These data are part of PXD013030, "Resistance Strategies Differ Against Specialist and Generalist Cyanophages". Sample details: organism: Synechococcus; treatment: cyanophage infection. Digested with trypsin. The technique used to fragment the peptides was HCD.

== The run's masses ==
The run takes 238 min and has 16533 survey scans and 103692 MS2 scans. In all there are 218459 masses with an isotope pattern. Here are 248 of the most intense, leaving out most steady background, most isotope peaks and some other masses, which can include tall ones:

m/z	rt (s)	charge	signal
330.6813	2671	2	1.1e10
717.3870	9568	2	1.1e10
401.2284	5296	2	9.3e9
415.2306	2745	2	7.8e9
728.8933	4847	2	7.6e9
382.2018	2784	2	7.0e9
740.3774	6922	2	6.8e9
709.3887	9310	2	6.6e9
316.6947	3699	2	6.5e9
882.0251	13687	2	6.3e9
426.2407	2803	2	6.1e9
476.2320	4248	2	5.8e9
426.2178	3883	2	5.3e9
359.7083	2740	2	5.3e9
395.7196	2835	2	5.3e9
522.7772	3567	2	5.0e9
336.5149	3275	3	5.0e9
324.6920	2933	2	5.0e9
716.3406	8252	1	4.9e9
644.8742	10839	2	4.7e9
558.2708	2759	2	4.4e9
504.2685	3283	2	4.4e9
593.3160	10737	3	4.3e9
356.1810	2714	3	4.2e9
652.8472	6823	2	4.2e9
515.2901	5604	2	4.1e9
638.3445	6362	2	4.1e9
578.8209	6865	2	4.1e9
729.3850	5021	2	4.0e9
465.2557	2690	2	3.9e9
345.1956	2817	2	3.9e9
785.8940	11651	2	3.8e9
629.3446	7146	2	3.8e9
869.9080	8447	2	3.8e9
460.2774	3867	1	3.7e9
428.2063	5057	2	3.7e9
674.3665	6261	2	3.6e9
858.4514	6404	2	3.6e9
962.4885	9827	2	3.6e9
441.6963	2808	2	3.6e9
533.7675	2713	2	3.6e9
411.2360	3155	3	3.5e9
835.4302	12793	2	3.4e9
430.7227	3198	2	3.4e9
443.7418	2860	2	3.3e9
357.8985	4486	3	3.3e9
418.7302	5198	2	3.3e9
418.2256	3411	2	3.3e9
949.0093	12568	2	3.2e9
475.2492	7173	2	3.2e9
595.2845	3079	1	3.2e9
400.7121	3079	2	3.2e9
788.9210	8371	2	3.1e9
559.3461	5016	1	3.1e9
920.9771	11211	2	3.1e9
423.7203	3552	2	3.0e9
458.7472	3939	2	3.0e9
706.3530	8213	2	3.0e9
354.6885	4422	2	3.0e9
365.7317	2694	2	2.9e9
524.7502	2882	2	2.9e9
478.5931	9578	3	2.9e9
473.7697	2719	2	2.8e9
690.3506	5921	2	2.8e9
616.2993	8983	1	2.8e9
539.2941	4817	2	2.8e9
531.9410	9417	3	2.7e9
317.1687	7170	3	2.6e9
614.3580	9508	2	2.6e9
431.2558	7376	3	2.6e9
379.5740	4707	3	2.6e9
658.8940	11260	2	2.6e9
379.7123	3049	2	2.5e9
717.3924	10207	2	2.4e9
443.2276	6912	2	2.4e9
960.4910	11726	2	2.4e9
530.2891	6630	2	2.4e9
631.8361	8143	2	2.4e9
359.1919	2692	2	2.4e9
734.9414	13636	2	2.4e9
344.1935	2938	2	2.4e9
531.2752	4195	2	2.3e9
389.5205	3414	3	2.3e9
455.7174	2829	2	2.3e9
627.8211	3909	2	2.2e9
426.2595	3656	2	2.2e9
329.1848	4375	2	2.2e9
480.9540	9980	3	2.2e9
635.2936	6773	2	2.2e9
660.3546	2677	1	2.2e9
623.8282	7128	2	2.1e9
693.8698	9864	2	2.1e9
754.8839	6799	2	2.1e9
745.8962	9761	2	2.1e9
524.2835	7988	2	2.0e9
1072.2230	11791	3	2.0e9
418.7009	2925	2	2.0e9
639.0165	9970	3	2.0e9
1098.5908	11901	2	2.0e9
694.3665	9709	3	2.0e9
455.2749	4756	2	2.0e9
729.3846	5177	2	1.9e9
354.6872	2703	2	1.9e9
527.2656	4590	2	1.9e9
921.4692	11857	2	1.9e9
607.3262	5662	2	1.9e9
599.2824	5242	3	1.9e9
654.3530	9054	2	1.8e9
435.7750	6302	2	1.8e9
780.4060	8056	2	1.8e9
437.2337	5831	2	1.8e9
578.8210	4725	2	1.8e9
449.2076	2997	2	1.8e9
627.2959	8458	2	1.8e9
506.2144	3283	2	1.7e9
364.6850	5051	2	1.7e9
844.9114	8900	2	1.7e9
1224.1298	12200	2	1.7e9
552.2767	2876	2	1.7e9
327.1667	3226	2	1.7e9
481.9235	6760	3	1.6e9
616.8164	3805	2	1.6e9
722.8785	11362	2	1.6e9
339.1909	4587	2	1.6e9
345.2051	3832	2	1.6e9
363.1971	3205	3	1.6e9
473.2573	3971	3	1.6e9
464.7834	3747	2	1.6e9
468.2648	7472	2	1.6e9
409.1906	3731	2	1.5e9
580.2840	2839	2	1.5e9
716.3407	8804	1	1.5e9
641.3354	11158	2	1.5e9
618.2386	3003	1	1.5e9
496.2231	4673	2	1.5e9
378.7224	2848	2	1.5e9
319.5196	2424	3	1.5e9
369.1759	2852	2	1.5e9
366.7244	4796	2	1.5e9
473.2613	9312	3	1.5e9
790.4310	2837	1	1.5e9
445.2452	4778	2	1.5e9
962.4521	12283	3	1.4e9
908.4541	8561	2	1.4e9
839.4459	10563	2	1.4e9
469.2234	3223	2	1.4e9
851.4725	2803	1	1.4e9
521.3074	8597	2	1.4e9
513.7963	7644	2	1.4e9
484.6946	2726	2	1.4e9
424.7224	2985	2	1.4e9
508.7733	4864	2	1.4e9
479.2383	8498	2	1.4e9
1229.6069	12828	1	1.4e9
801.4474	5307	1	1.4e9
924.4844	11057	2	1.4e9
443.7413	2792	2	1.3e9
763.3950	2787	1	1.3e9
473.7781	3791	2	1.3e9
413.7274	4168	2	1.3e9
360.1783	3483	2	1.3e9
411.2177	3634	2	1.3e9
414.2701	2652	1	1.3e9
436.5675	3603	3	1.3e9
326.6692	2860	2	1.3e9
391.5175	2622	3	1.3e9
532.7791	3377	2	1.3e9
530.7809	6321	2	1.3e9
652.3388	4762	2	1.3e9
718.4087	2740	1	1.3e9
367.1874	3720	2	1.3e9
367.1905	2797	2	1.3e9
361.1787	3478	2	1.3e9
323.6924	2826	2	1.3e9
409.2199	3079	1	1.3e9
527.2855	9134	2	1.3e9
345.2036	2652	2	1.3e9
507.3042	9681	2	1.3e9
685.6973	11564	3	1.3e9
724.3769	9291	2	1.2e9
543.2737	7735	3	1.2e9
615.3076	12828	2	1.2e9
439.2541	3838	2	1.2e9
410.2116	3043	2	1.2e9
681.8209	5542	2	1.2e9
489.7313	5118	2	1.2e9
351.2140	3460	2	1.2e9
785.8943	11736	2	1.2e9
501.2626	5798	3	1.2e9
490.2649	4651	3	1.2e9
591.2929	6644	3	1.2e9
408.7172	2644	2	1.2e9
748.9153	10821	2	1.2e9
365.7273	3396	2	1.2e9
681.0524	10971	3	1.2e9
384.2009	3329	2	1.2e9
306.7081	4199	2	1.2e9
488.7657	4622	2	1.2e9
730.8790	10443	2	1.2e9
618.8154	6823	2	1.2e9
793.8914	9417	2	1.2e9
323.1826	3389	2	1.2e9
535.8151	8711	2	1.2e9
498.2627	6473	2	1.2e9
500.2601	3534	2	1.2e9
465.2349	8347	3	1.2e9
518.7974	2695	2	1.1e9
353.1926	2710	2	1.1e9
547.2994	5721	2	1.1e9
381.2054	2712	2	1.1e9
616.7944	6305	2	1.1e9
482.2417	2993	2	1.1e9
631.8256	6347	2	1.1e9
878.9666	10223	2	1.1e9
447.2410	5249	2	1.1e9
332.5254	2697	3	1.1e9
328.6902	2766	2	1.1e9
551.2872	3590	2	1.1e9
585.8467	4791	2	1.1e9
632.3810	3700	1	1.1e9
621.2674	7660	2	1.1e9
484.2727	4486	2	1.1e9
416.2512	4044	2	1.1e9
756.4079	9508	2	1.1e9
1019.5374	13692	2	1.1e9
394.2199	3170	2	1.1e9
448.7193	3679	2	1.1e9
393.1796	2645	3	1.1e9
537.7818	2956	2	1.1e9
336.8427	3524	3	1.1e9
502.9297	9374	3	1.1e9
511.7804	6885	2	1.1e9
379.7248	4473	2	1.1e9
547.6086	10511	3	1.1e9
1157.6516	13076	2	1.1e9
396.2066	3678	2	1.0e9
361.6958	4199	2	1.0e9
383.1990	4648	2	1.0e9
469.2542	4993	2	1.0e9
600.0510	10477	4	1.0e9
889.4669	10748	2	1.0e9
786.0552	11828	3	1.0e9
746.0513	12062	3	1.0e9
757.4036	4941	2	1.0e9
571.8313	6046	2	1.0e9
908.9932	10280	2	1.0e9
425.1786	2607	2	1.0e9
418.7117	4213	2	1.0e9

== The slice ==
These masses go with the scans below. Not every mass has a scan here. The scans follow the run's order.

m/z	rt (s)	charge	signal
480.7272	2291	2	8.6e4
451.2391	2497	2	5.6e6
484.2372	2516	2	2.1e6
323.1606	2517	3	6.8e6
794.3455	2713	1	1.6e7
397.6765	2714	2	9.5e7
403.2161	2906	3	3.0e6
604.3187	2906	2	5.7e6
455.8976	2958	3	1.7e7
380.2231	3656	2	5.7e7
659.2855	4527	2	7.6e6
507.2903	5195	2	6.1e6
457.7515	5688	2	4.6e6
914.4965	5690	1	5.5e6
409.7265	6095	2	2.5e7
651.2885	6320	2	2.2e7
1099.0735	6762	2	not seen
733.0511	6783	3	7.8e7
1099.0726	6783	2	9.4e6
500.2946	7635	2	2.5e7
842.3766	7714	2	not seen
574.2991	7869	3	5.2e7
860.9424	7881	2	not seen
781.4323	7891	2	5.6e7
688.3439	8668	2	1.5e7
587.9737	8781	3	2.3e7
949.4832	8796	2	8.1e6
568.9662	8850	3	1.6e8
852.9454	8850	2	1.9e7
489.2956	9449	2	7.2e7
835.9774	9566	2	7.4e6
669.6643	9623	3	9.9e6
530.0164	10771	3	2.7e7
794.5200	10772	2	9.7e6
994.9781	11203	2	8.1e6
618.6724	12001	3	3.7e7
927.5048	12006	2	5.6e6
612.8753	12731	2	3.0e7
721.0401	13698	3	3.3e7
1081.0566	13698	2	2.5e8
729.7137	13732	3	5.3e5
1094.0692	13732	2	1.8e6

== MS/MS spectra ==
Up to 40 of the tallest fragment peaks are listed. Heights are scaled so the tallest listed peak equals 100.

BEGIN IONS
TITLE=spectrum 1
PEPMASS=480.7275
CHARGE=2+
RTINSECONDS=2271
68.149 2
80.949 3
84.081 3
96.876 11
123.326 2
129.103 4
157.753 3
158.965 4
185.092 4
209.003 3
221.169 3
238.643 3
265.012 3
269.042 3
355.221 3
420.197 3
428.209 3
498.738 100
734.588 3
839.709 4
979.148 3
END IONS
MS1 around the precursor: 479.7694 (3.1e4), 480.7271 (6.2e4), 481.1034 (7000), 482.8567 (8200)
Putative IDs: no peptide assigned

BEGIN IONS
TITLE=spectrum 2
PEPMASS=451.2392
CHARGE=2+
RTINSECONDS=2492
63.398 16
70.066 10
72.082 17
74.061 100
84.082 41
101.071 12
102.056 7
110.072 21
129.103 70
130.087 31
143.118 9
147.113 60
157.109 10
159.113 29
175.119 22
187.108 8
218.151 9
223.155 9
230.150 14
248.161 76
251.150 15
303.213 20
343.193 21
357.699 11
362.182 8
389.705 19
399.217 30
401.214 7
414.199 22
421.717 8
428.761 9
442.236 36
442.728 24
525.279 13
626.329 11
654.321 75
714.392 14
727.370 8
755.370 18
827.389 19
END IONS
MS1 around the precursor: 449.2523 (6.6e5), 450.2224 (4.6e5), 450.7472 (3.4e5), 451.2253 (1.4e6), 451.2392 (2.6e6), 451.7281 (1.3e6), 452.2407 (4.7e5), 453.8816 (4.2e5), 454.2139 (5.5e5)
Putative IDs:
#1 RPEAAETK, probability 65%
Annotated peaks: 74.061 [imm(T)]; 248.161 [y(2)]; 654.321 [b(6)]; 129.103 [y(1)-H2O]; 147.113 [y(1)]; 84.082 [imm(K-NH3)]; 442.236 [precursor-H2O++]; 130.087 [y(1)-NH3]; 442.728 [precursor-NH3++]; 755.370 [b(7)]; 230.150 [y(2)-H2O]; 525.279 [b(5)]; 626.329 [a(6)]; 70.066 [imm(P)]; 727.370 [a(7)]; 102.056 [imm(E)]

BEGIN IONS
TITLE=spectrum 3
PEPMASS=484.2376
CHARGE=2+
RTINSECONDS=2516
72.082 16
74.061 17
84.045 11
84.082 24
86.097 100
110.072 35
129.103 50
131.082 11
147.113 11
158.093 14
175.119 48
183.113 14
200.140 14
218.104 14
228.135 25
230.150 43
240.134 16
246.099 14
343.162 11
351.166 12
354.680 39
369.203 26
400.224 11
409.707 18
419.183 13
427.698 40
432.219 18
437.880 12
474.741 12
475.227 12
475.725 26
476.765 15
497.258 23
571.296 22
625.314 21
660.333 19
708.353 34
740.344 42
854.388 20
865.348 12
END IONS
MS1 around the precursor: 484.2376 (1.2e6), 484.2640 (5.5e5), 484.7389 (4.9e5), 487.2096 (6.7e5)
Putative IDs:
#1 LNDQQGHR, probability 99%
Annotated peaks: 86.097 [imm(L/I)]; 175.119 [y(1)]; 740.344 [y(6)]; 427.698 [y(7)++]; 110.072 [imm(H)]; 475.725 [precursor-NH3++]; 369.203 [y(3)]; 228.135 [b(2)]; 497.258 [y(4)]; 625.314 [y(5)]; 854.388 [y(7)]; 158.093 [y(1)-NH3]; 200.140 [a(2)]; 419.183 [y(7)-NH3++]; 343.162 [b(3)]; 84.045 [imm(Q-NH3)]

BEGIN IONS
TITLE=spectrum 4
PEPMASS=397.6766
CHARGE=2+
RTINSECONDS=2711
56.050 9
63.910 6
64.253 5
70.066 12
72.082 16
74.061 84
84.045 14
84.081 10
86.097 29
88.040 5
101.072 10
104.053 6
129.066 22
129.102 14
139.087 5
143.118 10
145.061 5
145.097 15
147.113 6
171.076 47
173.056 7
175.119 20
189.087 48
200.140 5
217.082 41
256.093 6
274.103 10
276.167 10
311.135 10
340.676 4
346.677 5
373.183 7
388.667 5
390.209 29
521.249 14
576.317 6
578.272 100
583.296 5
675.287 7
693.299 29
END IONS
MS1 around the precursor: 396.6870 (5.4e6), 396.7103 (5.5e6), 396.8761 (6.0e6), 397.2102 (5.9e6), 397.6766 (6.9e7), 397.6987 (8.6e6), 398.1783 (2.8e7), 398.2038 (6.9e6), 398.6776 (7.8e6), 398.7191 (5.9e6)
Putative IDs:
#1 TDGMNTR, probability 99%
Annotated peaks: 578.272 [y(5)]; 74.061 [a(1)]; 189.087 [a(2)]; 217.082 [b(2)]; 693.299 [y(6)]; 390.209 [y(3)]; 175.119 [y(1)]; 521.249 [y(4)]; 276.167 [y(2)]; 274.103 [b(3)]; 173.056 [internal-DG]; 675.287 [y(6)-H2O]; 373.183 [y(3)-NH3]; 256.093 [b(3)-H2O]; 104.053 [imm(M)]; 145.061 [internal-DG-CO]; 88.040 [imm(D)]

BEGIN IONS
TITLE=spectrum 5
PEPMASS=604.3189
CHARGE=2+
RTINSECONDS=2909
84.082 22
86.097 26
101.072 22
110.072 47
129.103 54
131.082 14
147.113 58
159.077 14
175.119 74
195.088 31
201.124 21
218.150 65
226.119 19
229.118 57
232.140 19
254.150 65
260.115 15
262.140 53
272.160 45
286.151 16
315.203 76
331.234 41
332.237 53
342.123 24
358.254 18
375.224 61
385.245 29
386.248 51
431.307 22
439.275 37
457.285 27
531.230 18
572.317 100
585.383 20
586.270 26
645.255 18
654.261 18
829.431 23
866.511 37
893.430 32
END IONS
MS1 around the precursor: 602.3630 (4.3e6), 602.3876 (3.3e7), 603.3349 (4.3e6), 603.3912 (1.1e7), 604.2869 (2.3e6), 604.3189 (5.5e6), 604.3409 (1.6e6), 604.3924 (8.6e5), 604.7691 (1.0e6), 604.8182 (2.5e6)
Putative IDs:
#1 HGM(+15.99)PVQVQPAK, probability 99%
Annotated peaks: 572.317 [precursor-CH4SO++]; 315.203 [y(3)]; 218.150 [y(2)]; 147.113 [y(1)]; 129.103 [y(1)-H2O]; 110.072 [imm(H)]; 866.511 [y(8)]; 893.430 [b(8)]; 195.088 [b(2)]; 342.123 [b(3)]; 829.431 [b(8)-CH4SO]; 84.082 [imm(K-NH3)]; 101.072 [imm(Q)]; 201.124 [y(2)-NH3]

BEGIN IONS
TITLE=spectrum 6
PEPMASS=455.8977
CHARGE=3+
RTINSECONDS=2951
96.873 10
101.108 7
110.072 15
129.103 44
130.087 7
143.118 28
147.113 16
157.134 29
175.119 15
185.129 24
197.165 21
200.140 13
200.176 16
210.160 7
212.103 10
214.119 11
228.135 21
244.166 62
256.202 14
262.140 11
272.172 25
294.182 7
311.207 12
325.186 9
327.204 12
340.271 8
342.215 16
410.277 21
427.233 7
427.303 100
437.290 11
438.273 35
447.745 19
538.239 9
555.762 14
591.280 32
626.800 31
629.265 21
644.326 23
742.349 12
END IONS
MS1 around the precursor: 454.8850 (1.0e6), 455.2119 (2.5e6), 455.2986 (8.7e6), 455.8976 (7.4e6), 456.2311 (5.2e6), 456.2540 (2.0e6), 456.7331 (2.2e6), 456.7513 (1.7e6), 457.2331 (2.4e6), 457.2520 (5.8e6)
Putative IDs:
#1 IAAGSGHQPADVDK, probability 90%
Annotated peaks: 129.103 [y(1)-H2O]; 591.280 [y(12)++]; 626.800 [y(13)++]; 157.134 [a(2)]; 185.129 [b(2)]; 644.326 [y(6)]; 147.113 [y(1)]; 110.072 [imm(H)]; 555.762 [y(11)++]; 262.140 [y(2)]; 101.108 [imm(K)]; 130.087 [y(1)-NH3]

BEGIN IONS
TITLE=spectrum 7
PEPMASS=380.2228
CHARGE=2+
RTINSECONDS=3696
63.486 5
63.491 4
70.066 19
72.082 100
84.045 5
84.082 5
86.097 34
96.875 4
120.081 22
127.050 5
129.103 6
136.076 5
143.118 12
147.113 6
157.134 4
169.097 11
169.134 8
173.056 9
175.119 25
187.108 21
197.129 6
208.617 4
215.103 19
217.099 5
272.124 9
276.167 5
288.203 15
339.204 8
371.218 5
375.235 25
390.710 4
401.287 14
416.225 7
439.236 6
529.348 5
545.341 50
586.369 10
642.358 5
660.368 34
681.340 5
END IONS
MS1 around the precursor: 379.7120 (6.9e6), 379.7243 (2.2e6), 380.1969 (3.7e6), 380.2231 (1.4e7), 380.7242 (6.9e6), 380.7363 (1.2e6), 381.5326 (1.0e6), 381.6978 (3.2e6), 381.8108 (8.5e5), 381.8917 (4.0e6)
Putative IDs:
#1 VDGIVTR, probability 99%
Annotated peaks: 72.082 [imm(V)]; 545.341 [y(5)]; 660.368 [y(6)]; 86.097 [imm(L/I)]; 175.119 [y(1)]; 375.235 [y(3)]; 187.108 [a(2)]; 215.103 [b(2)]; 272.124 [b(3)]; 173.056 [internal-DG]; 371.218 [precursor-H2O++]; 276.167 [y(2)]; 642.358 [y(6)-H2O]

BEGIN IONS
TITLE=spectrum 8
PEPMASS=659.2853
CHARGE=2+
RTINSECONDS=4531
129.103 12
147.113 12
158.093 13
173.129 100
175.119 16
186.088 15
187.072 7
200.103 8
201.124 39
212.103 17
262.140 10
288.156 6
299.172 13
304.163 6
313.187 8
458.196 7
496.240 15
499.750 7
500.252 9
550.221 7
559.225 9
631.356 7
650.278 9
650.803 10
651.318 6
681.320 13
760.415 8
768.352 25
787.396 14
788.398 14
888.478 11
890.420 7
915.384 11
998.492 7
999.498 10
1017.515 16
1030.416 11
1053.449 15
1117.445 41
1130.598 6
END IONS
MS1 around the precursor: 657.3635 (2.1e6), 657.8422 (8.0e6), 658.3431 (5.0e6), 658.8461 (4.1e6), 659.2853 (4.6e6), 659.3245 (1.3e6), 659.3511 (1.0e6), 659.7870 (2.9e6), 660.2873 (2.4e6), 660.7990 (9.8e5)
Putative IDs:
#1 SLSDM(+15.99)SGQSFDK, probability 99%
Annotated peaks: 173.129 [a(2)]; 1117.445 [y(10)]; 201.124 [b(2)]; 768.352 [y(7)]; 1053.449 [y(10)-CH4SO]; 496.240 [y(4)]; 186.088 [internal-GQ]; 158.093 [internal-GQ-CO]; 681.320 [y(6)]; 147.113 [y(1)]; 129.103 [y(1)-H2O]; 1030.416 [y(9)]; 915.384 [y(8)]; 262.140 [y(2)]; 650.278 [precursor-H2O++]; 559.225 [y(10)++]; 458.196 [y(8)++]; 550.221 [b(5)]; 288.156 [b(3)]

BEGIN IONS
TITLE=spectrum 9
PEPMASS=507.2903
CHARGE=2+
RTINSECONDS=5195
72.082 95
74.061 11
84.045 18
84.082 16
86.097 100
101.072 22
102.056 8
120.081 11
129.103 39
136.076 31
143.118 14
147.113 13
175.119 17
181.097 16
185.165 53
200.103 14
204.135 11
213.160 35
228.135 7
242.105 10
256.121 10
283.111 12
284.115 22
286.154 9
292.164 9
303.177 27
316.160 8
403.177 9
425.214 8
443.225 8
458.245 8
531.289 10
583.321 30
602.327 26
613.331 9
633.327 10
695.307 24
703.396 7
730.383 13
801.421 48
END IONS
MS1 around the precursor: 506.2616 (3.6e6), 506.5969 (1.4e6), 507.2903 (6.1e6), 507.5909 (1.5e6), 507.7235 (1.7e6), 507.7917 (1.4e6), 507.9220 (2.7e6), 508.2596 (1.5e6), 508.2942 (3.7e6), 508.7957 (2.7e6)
Putative IDs:
#1 VLAQALDQR, probability 99%
Annotated peaks: 86.097 [imm(L/I)]; 72.082 [imm(V)]; 185.165 [a(2)]; 801.421 [y(7)]; 213.160 [b(2)]; 303.177 [y(2)]; 602.327 [y(5)]; 101.072 [imm(Q)]; 84.045 [imm(Q-NH3)]; 175.119 [y(1)]; 200.103 [internal-AQ]; 730.383 [y(6)]; 531.289 [y(4)]; 286.154 [y(2)-NH3]

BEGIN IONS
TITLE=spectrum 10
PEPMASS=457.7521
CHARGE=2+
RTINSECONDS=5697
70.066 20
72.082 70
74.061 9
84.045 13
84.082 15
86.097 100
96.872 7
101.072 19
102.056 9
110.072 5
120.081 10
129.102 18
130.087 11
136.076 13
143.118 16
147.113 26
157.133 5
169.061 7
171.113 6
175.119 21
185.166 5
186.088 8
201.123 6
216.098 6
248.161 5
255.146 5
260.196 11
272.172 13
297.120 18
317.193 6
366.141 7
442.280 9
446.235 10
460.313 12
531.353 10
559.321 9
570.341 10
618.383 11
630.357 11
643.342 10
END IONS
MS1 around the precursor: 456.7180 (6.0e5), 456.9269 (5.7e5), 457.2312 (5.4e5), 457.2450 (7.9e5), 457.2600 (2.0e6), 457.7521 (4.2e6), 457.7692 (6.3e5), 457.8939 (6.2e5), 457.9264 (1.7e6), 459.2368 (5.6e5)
Putative IDs:
#1 (-17.03)-QGQSASLIK, probability 99%
Annotated peaks: 86.097 [imm(L/I)]; 147.113 [y(1)]; 101.072 [imm(Q)]; 297.120 [b(3)]; 129.102 [y(1)-H2O]; 84.082 [imm(K-NH3)]; 84.045 [a(1)]; 460.313 [y(4)]; 260.196 [y(2)]; 130.087 [y(1)-NH3]; 618.383 [y(6)]; 531.353 [y(5)]; 366.141 [b(4)-H2O]; 169.061 [b(2)]
Probable second peptide in the scan: KQASEVVALEAAR, charge 3, m/z 457.93; its peaks: 175.119 [y(1)]; 317.193 [y(3)]; 446.235 [y(4)]; 559.321 [y(5)]; 630.357 [y(6)]; 643.342 [b(6)]

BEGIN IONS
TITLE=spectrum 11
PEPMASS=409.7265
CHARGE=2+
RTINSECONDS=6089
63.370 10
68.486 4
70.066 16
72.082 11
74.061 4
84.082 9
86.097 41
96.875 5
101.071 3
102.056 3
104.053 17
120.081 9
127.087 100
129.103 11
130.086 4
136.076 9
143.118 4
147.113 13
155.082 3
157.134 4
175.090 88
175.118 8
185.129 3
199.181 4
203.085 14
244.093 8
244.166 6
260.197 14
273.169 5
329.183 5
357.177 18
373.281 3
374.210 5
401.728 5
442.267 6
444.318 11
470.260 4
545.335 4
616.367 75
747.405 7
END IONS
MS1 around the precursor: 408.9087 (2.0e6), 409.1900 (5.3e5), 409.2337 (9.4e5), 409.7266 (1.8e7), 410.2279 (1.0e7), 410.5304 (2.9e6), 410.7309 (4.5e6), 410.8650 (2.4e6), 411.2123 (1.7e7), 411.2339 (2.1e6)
Putative IDs:
#1 AMGDALLK, probability 99%
Annotated peaks: 175.090 [a(2)]; 616.367 [y(6)]; 86.097 [imm(L/I)]; 357.177 [internal-GDAL]; 104.053 [imm(M)]; 260.197 [y(2)]; 203.085 [b(2)]; 147.113 [y(1)]; 129.103 [y(1)-H2O]; 444.318 [y(4)]; 84.082 [imm(K-NH3)]; 244.093 [internal-GDA]; 747.405 [y(7)]; 374.210 [y(7)++]; 157.134 [internal-AL-CO]; 130.086 [y(1)-NH3]; 373.281 [y(3)]; 185.129 [internal-AL]

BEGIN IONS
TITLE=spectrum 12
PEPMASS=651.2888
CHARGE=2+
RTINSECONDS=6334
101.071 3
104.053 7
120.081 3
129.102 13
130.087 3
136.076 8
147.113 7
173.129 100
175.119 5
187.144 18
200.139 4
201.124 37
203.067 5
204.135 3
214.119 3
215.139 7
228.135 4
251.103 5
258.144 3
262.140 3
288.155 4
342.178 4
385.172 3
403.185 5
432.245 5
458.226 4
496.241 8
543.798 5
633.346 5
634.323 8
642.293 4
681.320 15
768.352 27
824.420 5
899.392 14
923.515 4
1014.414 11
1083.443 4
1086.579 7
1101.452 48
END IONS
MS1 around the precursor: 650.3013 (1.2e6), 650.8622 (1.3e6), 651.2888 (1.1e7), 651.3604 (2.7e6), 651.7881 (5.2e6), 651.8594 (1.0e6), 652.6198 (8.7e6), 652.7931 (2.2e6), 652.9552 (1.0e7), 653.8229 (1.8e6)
Relative to scan 8, this peptide measures about 15.99 Da lighter. Shared peaks include scan 8's b(2), b(3), y(1), y(2), y(4), y(6) and y(7). Shifted by that mass: that scan's y(8) to 899.392, y(9) to 1014.414, y(10) to 1101.452.
Putative IDs:
#1 SLSDMSGQSFDK, probability 99%
Annotated peaks: 173.129 [a(2)]; 1101.452 [y(10)]; 201.124 [b(2)]; 768.352 [y(7)]; 681.320 [y(6)]; 899.392 [y(8)]; 129.102 [y(1)-H2O]; 1014.414 [y(9)]; 496.241 [y(4)]; 147.113 [y(1)]; 104.053 [imm(M)]; 403.185 [b(4)]; 203.067 [internal-SD]; 1083.443 [y(10)-H2O]; 288.155 [b(3)]; 101.071 [imm(Q)]; 262.140 [y(2)]; 385.172 [b(4)-H2O]; 130.087 [y(1)-NH3]; 120.081 [imm(F)]

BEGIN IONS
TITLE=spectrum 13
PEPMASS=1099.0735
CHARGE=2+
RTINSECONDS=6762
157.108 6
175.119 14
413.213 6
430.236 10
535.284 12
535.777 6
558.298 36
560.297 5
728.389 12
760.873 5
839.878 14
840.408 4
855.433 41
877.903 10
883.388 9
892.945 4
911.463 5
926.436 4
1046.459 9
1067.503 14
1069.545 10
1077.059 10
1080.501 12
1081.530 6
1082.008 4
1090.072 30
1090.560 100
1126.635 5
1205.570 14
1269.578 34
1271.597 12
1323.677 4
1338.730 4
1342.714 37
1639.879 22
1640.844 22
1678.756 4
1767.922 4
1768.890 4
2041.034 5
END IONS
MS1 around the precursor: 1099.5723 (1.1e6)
Putative IDs:
#1 RQFQPTVAVVSEPAEQPASR, probability 90%
Annotated peaks: 1090.560 [precursor-NH3++]; 855.433 [y(8)]; 1342.714 [b(12)]; 558.298 [y(5)]; 1090.072 [precursor-H2O++]; 175.119 [y(1)]; 430.236 [y(4)]; 157.108 [y(1)-H2O]; 413.213 [y(4)-NH3]; 911.463 [b(8)-NH3]; 560.297 [b(4)]; 1126.635 [b(10)]; 2041.034 [y(19)]; 1767.922 [b(16)]

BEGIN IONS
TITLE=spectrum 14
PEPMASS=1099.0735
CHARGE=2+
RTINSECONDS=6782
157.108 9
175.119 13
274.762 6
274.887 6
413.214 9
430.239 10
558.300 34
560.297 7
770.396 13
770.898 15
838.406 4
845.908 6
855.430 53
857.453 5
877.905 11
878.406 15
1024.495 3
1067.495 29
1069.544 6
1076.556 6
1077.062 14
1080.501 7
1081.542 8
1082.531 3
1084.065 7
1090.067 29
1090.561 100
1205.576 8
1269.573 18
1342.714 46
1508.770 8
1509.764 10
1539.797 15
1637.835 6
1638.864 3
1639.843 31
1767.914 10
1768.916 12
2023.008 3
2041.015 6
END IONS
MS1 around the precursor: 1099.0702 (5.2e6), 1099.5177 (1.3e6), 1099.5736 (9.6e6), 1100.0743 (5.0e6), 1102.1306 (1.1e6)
The same precursor as scan 13 and at about the same time. Shared peaks include scan 13's b(4), b(12), b(16), y(1), y(4), y(5), y(8) and y(19).
Putative IDs:
#1 RQFQPTVAVVSEPAEQPASR, probability 90%
Annotated peaks: 1090.561 [precursor-NH3++]; 855.430 [y(8)]; 1342.714 [b(12)]; 558.300 [y(5)]; 1639.843 [b(15)]; 1090.067 [precursor-H2O++]; 770.898 [y(15)++]; 175.119 [y(1)]; 1768.916 [b(16) 13C]; 430.239 [y(4)]; 1767.914 [b(16)]; 413.214 [y(4)-NH3]; 157.108 [y(1)-H2O]; 560.297 [b(4)]; 1637.835 [y(16)]; 2041.015 [y(19)]; 857.453 [b(7)]; 838.406 [y(8)-NH3]; 2023.008 [b(19)]

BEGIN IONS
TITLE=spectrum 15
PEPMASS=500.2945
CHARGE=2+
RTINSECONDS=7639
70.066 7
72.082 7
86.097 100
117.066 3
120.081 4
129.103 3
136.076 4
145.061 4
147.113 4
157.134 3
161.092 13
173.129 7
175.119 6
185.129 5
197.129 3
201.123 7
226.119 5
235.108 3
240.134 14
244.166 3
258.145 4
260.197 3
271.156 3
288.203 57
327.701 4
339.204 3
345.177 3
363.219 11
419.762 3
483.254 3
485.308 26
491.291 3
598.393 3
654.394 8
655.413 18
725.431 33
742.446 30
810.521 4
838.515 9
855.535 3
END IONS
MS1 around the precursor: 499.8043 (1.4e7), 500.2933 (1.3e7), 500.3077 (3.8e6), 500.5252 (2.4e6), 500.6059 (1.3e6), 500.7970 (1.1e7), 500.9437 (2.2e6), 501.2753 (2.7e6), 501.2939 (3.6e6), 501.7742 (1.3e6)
Putative IDs:
#1 GSLSGLPQLK, probability 99%
Annotated peaks: 86.097 [imm(L/I)]; 742.446 [y(7)]; 485.308 [y(4)]; 655.413 [y(6)]; 240.134 [b(3)-H2O]; 70.066 [imm(P)]; 173.129 [internal-SL-CO]; 201.123 [internal-SL]; 226.119 [internal-PQ]; 147.113 [y(1)]; 258.145 [b(3)]; 145.061 [b(2)]; 129.103 [y(1)-H2O]; 491.291 [precursor-H2O++]; 339.204 [internal-LPQ]; 598.393 [y(5)]; 117.066 [a(2)]; 345.177 [b(4)]; 855.535 [y(8)]; 260.197 [y(2)]

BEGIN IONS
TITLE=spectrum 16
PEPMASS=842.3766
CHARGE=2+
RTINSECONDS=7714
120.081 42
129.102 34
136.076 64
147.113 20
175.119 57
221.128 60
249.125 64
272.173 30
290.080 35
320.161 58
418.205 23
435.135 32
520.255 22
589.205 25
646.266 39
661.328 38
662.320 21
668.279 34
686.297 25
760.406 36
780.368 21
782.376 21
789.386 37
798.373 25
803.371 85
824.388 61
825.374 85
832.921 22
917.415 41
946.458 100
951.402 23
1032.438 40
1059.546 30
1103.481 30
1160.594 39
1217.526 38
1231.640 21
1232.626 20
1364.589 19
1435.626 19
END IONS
Putative IDs:
#1 TFAFNADNPGEMNQK, probability 99%
Annotated peaks: 803.371 [y(7)]; 249.125 [b(2)]; 221.128 [a(2)]; 320.161 [b(3)]; 120.081 [imm(F)]; 917.415 [y(8)]; 1032.438 [y(9)]; 1217.526 [y(11)]; 129.102 [y(1)-H2O]; 1103.481 [y(10)]; 520.255 [y(4)]; 147.113 [y(1)]; 1435.626 [y(13)]; 1364.589 [y(12)]

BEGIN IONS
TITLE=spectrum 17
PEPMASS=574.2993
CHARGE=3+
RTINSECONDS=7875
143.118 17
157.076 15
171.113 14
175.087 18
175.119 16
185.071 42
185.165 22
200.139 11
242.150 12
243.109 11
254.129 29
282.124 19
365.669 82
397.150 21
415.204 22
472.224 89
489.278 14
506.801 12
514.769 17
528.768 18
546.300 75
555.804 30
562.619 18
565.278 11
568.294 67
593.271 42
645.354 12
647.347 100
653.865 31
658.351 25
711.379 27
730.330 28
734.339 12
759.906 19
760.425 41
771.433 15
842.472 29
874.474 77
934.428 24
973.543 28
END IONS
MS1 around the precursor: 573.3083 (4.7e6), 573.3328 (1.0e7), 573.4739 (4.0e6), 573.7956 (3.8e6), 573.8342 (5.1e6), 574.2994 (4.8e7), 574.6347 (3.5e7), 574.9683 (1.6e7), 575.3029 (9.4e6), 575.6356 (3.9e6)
Putative IDs:
#1 W(+15.99)PDPVHVNITGGGVTR, probability 90%
Annotated peaks: 647.347 [y(7)]; 472.224 [b(8)-H2O++]; 365.669 [b(6)-H2O++]; 874.474 [y(9)]; 546.300 [y(6)]; 568.294 [precursor-H2O+++]; 593.271 [b(5)-H2O]; 760.425 [y(8)]; 653.865 [y(13)++]; 555.804 [y(11)++]; 730.330 [b(6)-H2O]; 973.543 [y(10)]; 711.379 [y(14)++]; 415.204 [b(7)-H2O++]; 397.150 [b(3)-H2O]; 282.124 [b(2)-H2O]; 759.906 [y(15)++]; 175.087 [a(1)]; 528.768 [b(9)-H2O++]; 175.119 [y(1)]; 489.278 [y(5)]; 645.354 [y(13)-NH3++]

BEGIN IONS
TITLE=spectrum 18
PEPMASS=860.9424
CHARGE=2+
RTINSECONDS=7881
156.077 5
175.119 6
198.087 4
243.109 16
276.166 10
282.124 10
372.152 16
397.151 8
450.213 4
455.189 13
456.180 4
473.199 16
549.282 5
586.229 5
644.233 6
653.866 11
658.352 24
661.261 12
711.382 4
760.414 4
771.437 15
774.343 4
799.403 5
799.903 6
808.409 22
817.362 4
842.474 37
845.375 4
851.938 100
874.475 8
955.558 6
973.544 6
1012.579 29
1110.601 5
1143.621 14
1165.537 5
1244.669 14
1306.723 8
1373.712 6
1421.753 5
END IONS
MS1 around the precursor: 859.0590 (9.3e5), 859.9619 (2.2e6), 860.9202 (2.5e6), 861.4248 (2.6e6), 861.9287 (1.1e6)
Putative IDs:
#1 W(+15.99)PDPVHVNITGGGVTR, probability 35%
Annotated peaks: 851.938 [precursor-H2O++]; 653.866 [y(13)++]; 276.166 [y(2)]; 282.124 [b(2)-H2O]; 397.151 [b(3)-H2O]; 1306.723 [y(13)]; 874.475 [y(9)]; 175.119 [y(1)]; 973.544 [y(10)]; 1421.753 [y(14)]; 1110.601 [y(11)]; 711.382 [y(14)++]

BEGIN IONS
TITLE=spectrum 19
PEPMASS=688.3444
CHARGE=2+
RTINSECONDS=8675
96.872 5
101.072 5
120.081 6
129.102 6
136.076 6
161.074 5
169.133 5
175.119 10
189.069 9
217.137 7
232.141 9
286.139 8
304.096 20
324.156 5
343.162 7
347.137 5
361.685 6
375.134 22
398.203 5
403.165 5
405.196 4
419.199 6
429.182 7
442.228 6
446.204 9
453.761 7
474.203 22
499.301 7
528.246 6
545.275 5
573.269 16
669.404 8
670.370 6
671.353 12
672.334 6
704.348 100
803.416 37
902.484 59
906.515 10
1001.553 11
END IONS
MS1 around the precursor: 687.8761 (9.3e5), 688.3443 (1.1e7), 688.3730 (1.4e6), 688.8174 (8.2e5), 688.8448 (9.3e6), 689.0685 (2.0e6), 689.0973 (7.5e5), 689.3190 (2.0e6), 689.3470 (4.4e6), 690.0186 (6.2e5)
Putative IDs:
#1 GMDAVVVPGGFGNR, probability 99%
Annotated peaks: 704.348 [y(7)]; 902.484 [y(9)]; 803.416 [y(8)]; 474.203 [b(5)]; 375.134 [b(4)]; 304.096 [b(3)]; 573.269 [b(6)]; 1001.553 [y(10)]; 175.119 [y(1)]; 446.204 [a(5)]; 189.069 [b(2)]; 286.139 [internal-DAV]; 120.081 [imm(F)]; 672.334 [b(7)]; 545.275 [a(6)]; 347.137 [a(4)]; 161.074 [a(2)]

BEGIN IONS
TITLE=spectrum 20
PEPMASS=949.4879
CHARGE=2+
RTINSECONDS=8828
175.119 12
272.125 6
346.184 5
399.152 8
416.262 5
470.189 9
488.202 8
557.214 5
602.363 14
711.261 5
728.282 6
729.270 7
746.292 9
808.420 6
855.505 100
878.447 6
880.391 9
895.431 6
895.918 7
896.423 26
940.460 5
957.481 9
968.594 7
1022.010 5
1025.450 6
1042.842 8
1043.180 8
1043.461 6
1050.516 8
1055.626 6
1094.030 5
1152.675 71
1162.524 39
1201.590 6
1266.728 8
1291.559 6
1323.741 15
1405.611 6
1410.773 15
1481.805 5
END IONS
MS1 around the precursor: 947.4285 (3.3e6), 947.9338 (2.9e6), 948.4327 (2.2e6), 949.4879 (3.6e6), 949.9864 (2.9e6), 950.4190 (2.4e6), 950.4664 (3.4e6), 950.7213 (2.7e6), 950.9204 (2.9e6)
Putative IDs:
#1 EESAASGNPSLPGVSVLQR, probability 99%
Annotated peaks: 855.505 [y(8)]; 1152.675 [y(11)]; 1410.773 [y(14)]; 1323.741 [y(13)]; 602.363 [y(5)]; 175.119 [y(1)]; 746.292 [b(8)]; 470.189 [b(5)-H2O]; 399.152 [b(4)-H2O]; 488.202 [b(5)]; 1266.728 [y(12)]; 968.594 [y(9)]; 729.270 [b(8)-NH3]; 1043.461 [b(11)]; 728.282 [b(8)-H2O]; 1055.626 [y(10)]; 1025.450 [b(11)-H2O]; 1481.805 [y(15)]; 557.214 [b(6)-H2O]; 416.262 [y(3)]

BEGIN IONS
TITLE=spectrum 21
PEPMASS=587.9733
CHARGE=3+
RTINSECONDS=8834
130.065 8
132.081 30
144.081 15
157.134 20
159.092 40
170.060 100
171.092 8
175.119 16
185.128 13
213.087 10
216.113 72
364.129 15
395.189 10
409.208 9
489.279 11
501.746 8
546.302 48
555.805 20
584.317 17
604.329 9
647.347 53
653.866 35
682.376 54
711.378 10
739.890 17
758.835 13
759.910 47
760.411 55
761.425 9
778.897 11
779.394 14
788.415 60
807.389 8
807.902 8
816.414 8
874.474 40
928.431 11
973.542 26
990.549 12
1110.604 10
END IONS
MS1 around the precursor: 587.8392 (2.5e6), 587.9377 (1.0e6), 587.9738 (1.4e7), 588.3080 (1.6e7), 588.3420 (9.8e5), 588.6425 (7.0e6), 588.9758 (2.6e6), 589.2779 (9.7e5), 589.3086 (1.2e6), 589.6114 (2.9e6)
Putative IDs:
#1 WPD(+57.02)PVHVNITGGGVTR, probability 35%
#2 WPDPVH(+57.02)VNITGGGVTR, probability 20%
#3 (+57.02)-WPDPVHVNITGGGVTR, probability 10%
Same sequence; the site is what is uncertain.
Annotated peaks, taking the likeliest candidate: 788.415 [y(15)++]; 647.347 [y(7)]; 546.302 [y(6)]; 874.474 [y(9)]; 159.092 [imm(W)]; 653.866 [y(13)++]; 973.542 [y(10)]; 555.805 [y(11)++]; 739.890 [y(14)++]; 175.119 [y(1)]; 489.279 [y(5)]; 1110.604 [y(11)]; 395.189 [b(6)++]; 501.746 [b(8)++]

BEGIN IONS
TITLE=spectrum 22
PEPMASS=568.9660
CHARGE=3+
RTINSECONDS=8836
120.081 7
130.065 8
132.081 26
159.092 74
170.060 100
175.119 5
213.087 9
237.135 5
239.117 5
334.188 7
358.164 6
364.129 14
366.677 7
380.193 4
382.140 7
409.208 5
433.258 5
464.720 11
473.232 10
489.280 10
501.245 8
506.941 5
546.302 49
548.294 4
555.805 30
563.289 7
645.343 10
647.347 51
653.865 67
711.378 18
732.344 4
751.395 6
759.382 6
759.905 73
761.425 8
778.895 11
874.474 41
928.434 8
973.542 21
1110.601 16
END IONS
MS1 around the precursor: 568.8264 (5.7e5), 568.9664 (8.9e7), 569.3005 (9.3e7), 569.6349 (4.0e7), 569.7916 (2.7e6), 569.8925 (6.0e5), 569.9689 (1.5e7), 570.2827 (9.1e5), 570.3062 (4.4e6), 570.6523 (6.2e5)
Relative to scan 17, the neutral mass is about 16.00 Da lighter. Recurring here: that scan's y(6), y(7), y(9), y(10), y(11)++, y(13)++, y(14)++ and y(15)++.
Putative IDs:
#1 WPDPVHVNITGGGVTR, probability 99%
Annotated peaks: 159.092 [imm(W)]; 759.905 [y(15)++]; 653.865 [y(13)++]; 647.347 [y(7)]; 546.302 [y(6)]; 874.474 [y(9)]; 555.805 [y(11)++]; 973.542 [y(10)]; 711.378 [y(14)++]; 1110.601 [y(11)]; 464.720 [b(8)-NH3++]; 489.280 [y(5)]; 473.232 [b(8)++]; 213.087 [internal-PD]; 928.434 [b(8)-NH3]; 334.188 [internal-PVH]; 366.677 [b(6)++]; 563.289 [precursor-NH3+++]; 751.395 [y(15)-NH3++]; 175.119 [y(1)]; 506.941 [y(15)+++]; 409.208 [internal-PDPV]; 433.258 [internal-PVHV]; 237.135 [internal-VH]; 732.344 [b(6)]

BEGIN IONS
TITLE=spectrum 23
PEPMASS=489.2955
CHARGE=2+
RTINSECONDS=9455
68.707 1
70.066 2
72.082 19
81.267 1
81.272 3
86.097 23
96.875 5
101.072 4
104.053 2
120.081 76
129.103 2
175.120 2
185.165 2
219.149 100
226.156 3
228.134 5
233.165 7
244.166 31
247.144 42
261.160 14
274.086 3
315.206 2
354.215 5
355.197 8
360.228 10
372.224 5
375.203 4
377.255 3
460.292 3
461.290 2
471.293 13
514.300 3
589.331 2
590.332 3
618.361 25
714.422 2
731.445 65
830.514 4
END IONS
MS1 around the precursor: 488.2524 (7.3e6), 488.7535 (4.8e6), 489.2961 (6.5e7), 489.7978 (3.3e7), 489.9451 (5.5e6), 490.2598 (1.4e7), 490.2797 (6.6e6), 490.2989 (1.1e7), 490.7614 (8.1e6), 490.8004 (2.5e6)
Putative IDs:
#1 FVLFVQPK, probability 99%
Annotated peaks: 219.149 [a(2)]; 120.081 [imm(F)]; 731.445 [y(6)]; 247.144 [b(2)]; 244.166 [y(2)]; 618.361 [y(5)]; 86.097 [imm(L/I)]; 72.082 [imm(V)]; 261.160 [internal-LF]; 471.293 [y(4)]; 360.228 [b(3)]; 355.197 [y(3)-NH3]; 233.165 [internal-LF-CO]; 354.215 [y(3)-H2O]; 228.134 [internal-VQ]; 372.224 [y(3)]; 375.203 [internal-FVQ]; 830.514 [y(7)]; 101.072 [imm(Q)]; 226.156 [y(2)-H2O]; 129.103 [y(1)-H2O]; 70.066 [imm(P)]; 714.422 [y(6)-NH3]

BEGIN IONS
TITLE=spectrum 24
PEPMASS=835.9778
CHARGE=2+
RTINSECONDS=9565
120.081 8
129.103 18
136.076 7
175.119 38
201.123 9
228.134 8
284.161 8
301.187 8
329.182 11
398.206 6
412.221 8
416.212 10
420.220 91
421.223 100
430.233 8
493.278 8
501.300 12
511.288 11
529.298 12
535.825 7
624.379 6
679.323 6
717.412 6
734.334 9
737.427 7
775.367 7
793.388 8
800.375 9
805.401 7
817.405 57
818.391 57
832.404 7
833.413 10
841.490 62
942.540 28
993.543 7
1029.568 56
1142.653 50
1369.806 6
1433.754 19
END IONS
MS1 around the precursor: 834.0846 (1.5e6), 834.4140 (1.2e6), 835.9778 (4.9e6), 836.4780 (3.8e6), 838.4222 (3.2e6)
Putative IDs:
#1 VTTGGILSTPAASNLIR, probability 99%
Annotated peaks: 841.490 [y(8)]; 1029.568 [y(10)]; 1142.653 [y(11)]; 175.119 [y(1)]; 942.540 [y(9)]; 501.300 [a(6)]; 529.298 [b(6)]; 511.288 [b(6)-H2O]; 329.182 [internal-TGGI]; 416.212 [b(5)]; 201.123 [b(2)]; 284.161 [b(3)-H2O]; 228.134 [internal-GGI]; 398.206 [b(5)-H2O]

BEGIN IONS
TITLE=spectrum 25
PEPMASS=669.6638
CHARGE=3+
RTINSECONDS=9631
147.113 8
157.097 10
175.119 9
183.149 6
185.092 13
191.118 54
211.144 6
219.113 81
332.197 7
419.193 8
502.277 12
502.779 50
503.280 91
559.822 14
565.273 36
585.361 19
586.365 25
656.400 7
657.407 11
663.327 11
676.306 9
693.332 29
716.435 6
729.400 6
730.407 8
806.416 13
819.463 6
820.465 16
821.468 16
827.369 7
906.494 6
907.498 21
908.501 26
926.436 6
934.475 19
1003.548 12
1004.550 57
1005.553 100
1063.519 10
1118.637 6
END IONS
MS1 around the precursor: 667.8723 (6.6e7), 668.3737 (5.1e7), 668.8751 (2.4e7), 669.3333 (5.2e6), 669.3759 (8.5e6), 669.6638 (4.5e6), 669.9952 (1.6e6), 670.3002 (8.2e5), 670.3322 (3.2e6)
Putative IDs:
#1 QPNFDKNVEGALQGFGER selected as M+1, probability 85%
Annotated peaks: 565.273 [y(5)]; 693.332 [y(6)]; 934.475 [y(9)]; 806.416 [y(7)]; 663.327 [precursor-H2O+++]; 1063.519 [y(10)]; 676.306 [y(6)-NH3]; 175.119 [y(1)]; 827.369 [b(7)-NH3]; 926.436 [b(8)-NH3]

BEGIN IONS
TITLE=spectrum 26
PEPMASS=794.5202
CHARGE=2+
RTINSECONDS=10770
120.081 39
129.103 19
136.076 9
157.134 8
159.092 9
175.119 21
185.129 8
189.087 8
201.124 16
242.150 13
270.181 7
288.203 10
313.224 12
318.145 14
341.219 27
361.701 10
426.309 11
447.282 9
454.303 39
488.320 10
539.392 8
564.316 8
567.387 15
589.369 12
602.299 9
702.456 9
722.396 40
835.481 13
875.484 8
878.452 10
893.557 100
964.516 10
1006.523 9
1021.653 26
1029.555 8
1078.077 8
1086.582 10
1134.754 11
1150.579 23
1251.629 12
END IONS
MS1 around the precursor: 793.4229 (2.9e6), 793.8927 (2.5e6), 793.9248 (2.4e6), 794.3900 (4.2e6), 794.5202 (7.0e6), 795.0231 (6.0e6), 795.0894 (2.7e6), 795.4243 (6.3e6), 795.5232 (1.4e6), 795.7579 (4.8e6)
Putative IDs:
#1 ALGVLIKPPGAGLLIR, probability 99%
Annotated peaks: 893.557 [y(9)]; 454.303 [b(5)]; 341.219 [b(4)]; 1021.653 [y(10)]; 175.119 [y(1)]; 567.387 [b(6)]; 242.150 [b(3)]; 313.224 [a(4)]; 426.309 [a(5)]; 288.203 [y(2)]; 702.456 [y(14)++]; 447.282 [y(9)++]; 157.134 [a(2)]; 539.392 [a(6)]; 185.129 [b(2)]; 270.181 [internal-LGV]

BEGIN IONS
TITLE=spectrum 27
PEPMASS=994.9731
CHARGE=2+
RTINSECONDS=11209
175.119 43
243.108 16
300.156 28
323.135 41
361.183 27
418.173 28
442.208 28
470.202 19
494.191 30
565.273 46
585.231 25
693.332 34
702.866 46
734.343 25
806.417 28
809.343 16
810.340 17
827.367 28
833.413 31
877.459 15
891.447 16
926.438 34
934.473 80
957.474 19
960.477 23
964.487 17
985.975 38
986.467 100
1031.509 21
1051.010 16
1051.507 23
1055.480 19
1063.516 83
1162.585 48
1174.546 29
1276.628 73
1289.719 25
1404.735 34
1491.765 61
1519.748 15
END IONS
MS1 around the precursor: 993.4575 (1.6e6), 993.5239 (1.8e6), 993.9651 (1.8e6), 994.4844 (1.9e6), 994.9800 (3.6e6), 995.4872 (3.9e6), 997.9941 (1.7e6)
Putative IDs:
#1 (-17.03)-QPNFDKNVEGALQGFGER, probability 90%
Annotated peaks: 986.467 [precursor-NH3++]; 1063.516 [y(10)]; 934.473 [y(9)]; 1276.628 [y(12)]; 1162.585 [y(11)]; 702.866 [y(13)++]; 565.273 [y(5)]; 175.119 [y(1)]; 323.135 [b(3)]; 985.975 [precursor-H2O++]; 693.332 [y(6)]; 1404.735 [y(13)]; 926.438 [b(8)]; 827.367 [b(7)]; 806.417 [y(7)]; 442.208 [a(4)]; 361.183 [y(3)]; 585.231 [b(5)]; 470.202 [b(4)]; 1055.480 [b(9)]; 810.340 [b(7)-NH3]; 877.459 [y(8)]; 1519.748 [y(14)]

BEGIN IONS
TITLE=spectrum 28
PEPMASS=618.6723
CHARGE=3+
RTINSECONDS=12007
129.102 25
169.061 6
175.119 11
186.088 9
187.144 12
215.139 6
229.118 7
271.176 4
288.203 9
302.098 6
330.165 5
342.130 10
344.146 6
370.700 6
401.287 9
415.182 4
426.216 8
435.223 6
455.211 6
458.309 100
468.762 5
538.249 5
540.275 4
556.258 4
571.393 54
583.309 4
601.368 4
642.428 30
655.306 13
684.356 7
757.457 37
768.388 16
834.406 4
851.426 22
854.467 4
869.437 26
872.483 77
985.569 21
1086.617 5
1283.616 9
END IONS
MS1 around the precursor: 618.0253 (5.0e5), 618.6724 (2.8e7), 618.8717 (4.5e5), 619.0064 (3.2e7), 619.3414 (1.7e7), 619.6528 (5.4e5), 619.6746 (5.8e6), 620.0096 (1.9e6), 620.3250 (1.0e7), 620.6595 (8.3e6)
Putative IDs:
#1 GQKPEDLTLDDALGLLR, probability 99%
Annotated peaks: 458.309 [y(4)]; 872.483 [y(8)]; 571.393 [y(5)]; 757.457 [y(7)]; 642.428 [y(6)]; 869.437 [b(8)]; 851.426 [b(8)-H2O]; 985.569 [y(9)]; 768.388 [b(7)]; 655.306 [b(6)]; 187.144 [internal-LT-CO]; 175.119 [y(1)]; 342.130 [internal-PED]; 186.088 [b(2)]; 401.287 [y(3)]; 1283.616 [b(12)]; 288.203 [y(2)]; 426.216 [b(8)-H2O++]; 229.118 [internal-DL]; 435.223 [b(8)++]; 344.146 [internal-LDD]; 169.061 [b(2)-NH3]; 455.211 [internal-PEDL]; 302.098 [internal-DDA]; 215.139 [internal-LT]; 1086.617 [y(10)]; 330.165 [internal-DLT]; 540.275 [b(5)]; 415.182 [internal-LDDA]; 556.258 [internal-PEDLT]; 271.176 [y(2)-NH3]; 854.467 [y(8)-H2O]

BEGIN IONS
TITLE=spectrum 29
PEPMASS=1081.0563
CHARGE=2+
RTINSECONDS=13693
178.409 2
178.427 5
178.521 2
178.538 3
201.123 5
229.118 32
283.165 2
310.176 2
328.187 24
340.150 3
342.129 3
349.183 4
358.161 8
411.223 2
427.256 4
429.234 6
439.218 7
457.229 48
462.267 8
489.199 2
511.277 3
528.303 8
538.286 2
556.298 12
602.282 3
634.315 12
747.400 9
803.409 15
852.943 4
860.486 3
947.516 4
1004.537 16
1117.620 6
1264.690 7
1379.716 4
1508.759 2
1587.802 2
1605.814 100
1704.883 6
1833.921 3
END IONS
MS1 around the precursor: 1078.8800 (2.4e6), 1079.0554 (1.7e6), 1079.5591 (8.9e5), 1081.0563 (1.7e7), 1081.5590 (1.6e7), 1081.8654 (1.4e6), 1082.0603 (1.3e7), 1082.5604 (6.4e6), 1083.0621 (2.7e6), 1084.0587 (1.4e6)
Putative IDs:
#1 VEVEVPEDFLGSIIGDLSSR, probability 99%
Annotated peaks: 1605.814 [y(15)]; 457.229 [b(4)]; 229.118 [b(2)]; 328.187 [b(3)]; 1004.537 [y(10)]; 803.409 [y(15)++]; 556.298 [b(5)]; 634.315 [y(6)]; 747.400 [y(7)]; 462.267 [y(4)]; 528.303 [a(5)]; 358.161 [internal-EVE]; 439.218 [b(4)-H2O]; 1264.690 [y(12)]; 1117.620 [y(11)]; 429.234 [a(4)]; 1704.883 [y(16)]; 201.123 [a(2)]; 1379.716 [y(13)]; 852.943 [y(16)++]; 349.183 [y(3)]; 947.516 [y(9)]; 860.486 [y(8)]; 342.129 [internal-PED]; 602.282 [internal-PEDFL]; 1833.921 [y(17)]; 340.150 [internal-EVE-H2O]; 1508.759 [y(14)]; 489.199 [internal-PEDF]; 310.176 [b(3)-H2O]; 1587.802 [y(15)-H2O]; 538.286 [b(5)-H2O]

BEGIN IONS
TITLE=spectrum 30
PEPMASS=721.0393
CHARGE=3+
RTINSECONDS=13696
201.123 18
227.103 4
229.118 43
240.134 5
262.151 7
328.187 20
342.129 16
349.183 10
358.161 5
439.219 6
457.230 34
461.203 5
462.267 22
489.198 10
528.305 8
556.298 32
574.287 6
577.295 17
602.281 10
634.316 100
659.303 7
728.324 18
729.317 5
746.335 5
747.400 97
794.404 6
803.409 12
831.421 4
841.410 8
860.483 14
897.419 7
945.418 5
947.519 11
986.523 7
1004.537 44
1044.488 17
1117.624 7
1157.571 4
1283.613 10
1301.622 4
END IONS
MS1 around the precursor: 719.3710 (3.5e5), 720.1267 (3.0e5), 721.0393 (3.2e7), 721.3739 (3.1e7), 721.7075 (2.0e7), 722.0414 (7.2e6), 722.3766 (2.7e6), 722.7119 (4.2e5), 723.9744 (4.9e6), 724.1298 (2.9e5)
The same neutral mass as scan 29, at another charge and at about the same time. The peaks in common include that scan's y(4), y(6), y(7), y(8), y(9), y(10), y(11) and y(15)++.
Putative IDs:
#1 VEVEVPEDFLGSIIGDLSSR, probability 99%
Annotated peaks: 634.316 [y(6)]; 747.400 [y(7)]; 1004.537 [y(10)]; 229.118 [b(2)]; 457.230 [b(4)]; 556.298 [b(5)]; 462.267 [y(4)]; 328.187 [b(3)]; 201.123 [a(2)]; 577.295 [y(5)]; 1044.488 [b(9)]; 342.129 [internal-PED]; 860.483 [y(8)]; 803.409 [y(15)++]; 947.519 [y(9)]; 489.198 [internal-PEDF]; 349.183 [y(3)]; 602.281 [internal-PEDFL]; 1283.613 [b(12)-H2O]; 528.305 [a(5)]; 897.419 [b(8)]; 659.303 [internal-PEDFLG]; 262.151 [y(2)]; 1117.624 [y(11)]; 986.523 [y(10)-H2O]; 794.404 [y(15)-H2O++]; 439.219 [b(4)-H2O]; 358.161 [internal-EVE]; 1301.622 [b(12)]; 227.103 [internal-PE]; 1157.571 [b(10)]

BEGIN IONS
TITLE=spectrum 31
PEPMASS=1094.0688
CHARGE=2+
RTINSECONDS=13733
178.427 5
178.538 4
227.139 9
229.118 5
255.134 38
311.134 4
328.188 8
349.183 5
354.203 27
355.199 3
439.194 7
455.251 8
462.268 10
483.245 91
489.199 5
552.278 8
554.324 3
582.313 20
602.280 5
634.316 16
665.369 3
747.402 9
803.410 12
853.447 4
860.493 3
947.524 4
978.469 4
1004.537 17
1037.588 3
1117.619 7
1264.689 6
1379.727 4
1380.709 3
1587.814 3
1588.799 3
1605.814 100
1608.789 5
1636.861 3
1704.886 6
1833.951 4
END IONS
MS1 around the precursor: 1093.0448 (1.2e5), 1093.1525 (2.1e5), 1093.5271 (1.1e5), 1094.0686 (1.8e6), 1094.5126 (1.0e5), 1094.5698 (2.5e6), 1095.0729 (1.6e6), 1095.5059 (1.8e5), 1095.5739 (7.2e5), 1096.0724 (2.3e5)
Relative to scan 29, the neutral mass is about 26.03 Da heavier. The peaks in common include that scan's y(9), y(10), y(11), y(12), y(13), y(15), y(15)++ and y(16). Shifted by that mass: that scan's b(3) to 354.203, b(4) to 483.245, b(5) to 582.313.
Putative IDs:
#1 (+26.02)-VEVEVPEDFLGSIIGDLSSR, probability 90%
Annotated peaks: 1605.814 [y(15)]; 483.245 [b(4)]; 255.134 [b(2)]; 354.203 [b(3)]; 582.313 [b(5)]; 1004.537 [y(10)]; 634.316 [y(6)]; 803.410 [y(15)++]; 462.268 [y(4)]; 227.139 [a(2)]; 747.402 [y(7)]; 455.251 [a(4)]; 328.188 [internal-VEV]; 1117.619 [y(11)]; 1264.689 [y(12)]; 1704.886 [y(16)]; 602.280 [internal-PEDFL]; 229.118 [internal-EV]; 349.183 [y(3)]; 489.199 [internal-PEDF]; 947.524 [y(9)]; 1379.727 [y(13)]; 1588.799 [y(15)-NH3]; 1587.814 [y(15)-H2O]

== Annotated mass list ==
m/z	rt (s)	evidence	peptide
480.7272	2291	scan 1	unlabelled
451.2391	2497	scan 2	RPEAAETK (uncertain)
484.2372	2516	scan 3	LNDQQGHR
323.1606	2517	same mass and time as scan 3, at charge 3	LNDQQGHR
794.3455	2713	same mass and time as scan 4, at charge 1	TDGMNTR
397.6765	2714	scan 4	TDGMNTR
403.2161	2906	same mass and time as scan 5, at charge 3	HGM(+15.99)PVQVQPAK
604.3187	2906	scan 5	HGM(+15.99)PVQVQPAK
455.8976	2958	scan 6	IAAGSGHQPADVDK
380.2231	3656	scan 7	VDGIVTR
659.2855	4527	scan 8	SLSDM(+15.99)SGQSFDK
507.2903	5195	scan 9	VLAQALDQR
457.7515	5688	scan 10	(-17.03)-QGQSASLIK
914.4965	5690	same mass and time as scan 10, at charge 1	(-17.03)-QGQSASLIK
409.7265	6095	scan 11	AMGDALLK
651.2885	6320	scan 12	SLSDMSGQSFDK
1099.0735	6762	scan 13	RQFQPTVAVVSEPAEQPASR
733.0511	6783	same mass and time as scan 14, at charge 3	RQFQPTVAVVSEPAEQPASR
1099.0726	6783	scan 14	RQFQPTVAVVSEPAEQPASR
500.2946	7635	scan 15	GSLSGLPQLK
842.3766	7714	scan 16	TFAFNADNPGEMNQK
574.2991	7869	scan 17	W(+15.99)PDPVHVNITGGGVTR
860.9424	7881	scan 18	W(+15.99)PDPVHVNITGGGVTR (only a guess)
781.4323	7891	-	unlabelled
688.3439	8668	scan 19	GMDAVVVPGGFGNR
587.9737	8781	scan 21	WPD(+57.02)PVHVNITGGGVTR (only a guess)
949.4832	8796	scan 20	EESAASGNPSLPGVSVLQR
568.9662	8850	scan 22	WPDPVHVNITGGGVTR
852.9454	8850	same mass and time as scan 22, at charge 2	WPDPVHVNITGGGVTR
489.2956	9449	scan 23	FVLFVQPK
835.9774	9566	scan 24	VTTGGILSTPAASNLIR
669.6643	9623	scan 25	QPNFDKNVEGALQGFGER selected as M+1
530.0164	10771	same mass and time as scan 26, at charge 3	ALGVLIKPPGAGLLIR
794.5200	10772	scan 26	ALGVLIKPPGAGLLIR
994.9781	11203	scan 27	(-17.03)-QPNFDKNVEGALQGFGER
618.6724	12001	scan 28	GQKPEDLTLDDALGLLR
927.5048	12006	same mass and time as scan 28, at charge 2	GQKPEDLTLDDALGLLR
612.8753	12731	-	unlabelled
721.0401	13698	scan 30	VEVEVPEDFLGSIIGDLSSR
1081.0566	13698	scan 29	VEVEVPEDFLGSIIGDLSSR
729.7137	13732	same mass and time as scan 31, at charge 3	(+26.02)-VEVEVPEDFLGSIIGDLSSR
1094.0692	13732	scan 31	(+26.02)-VEVEVPEDFLGSIIGDLSSR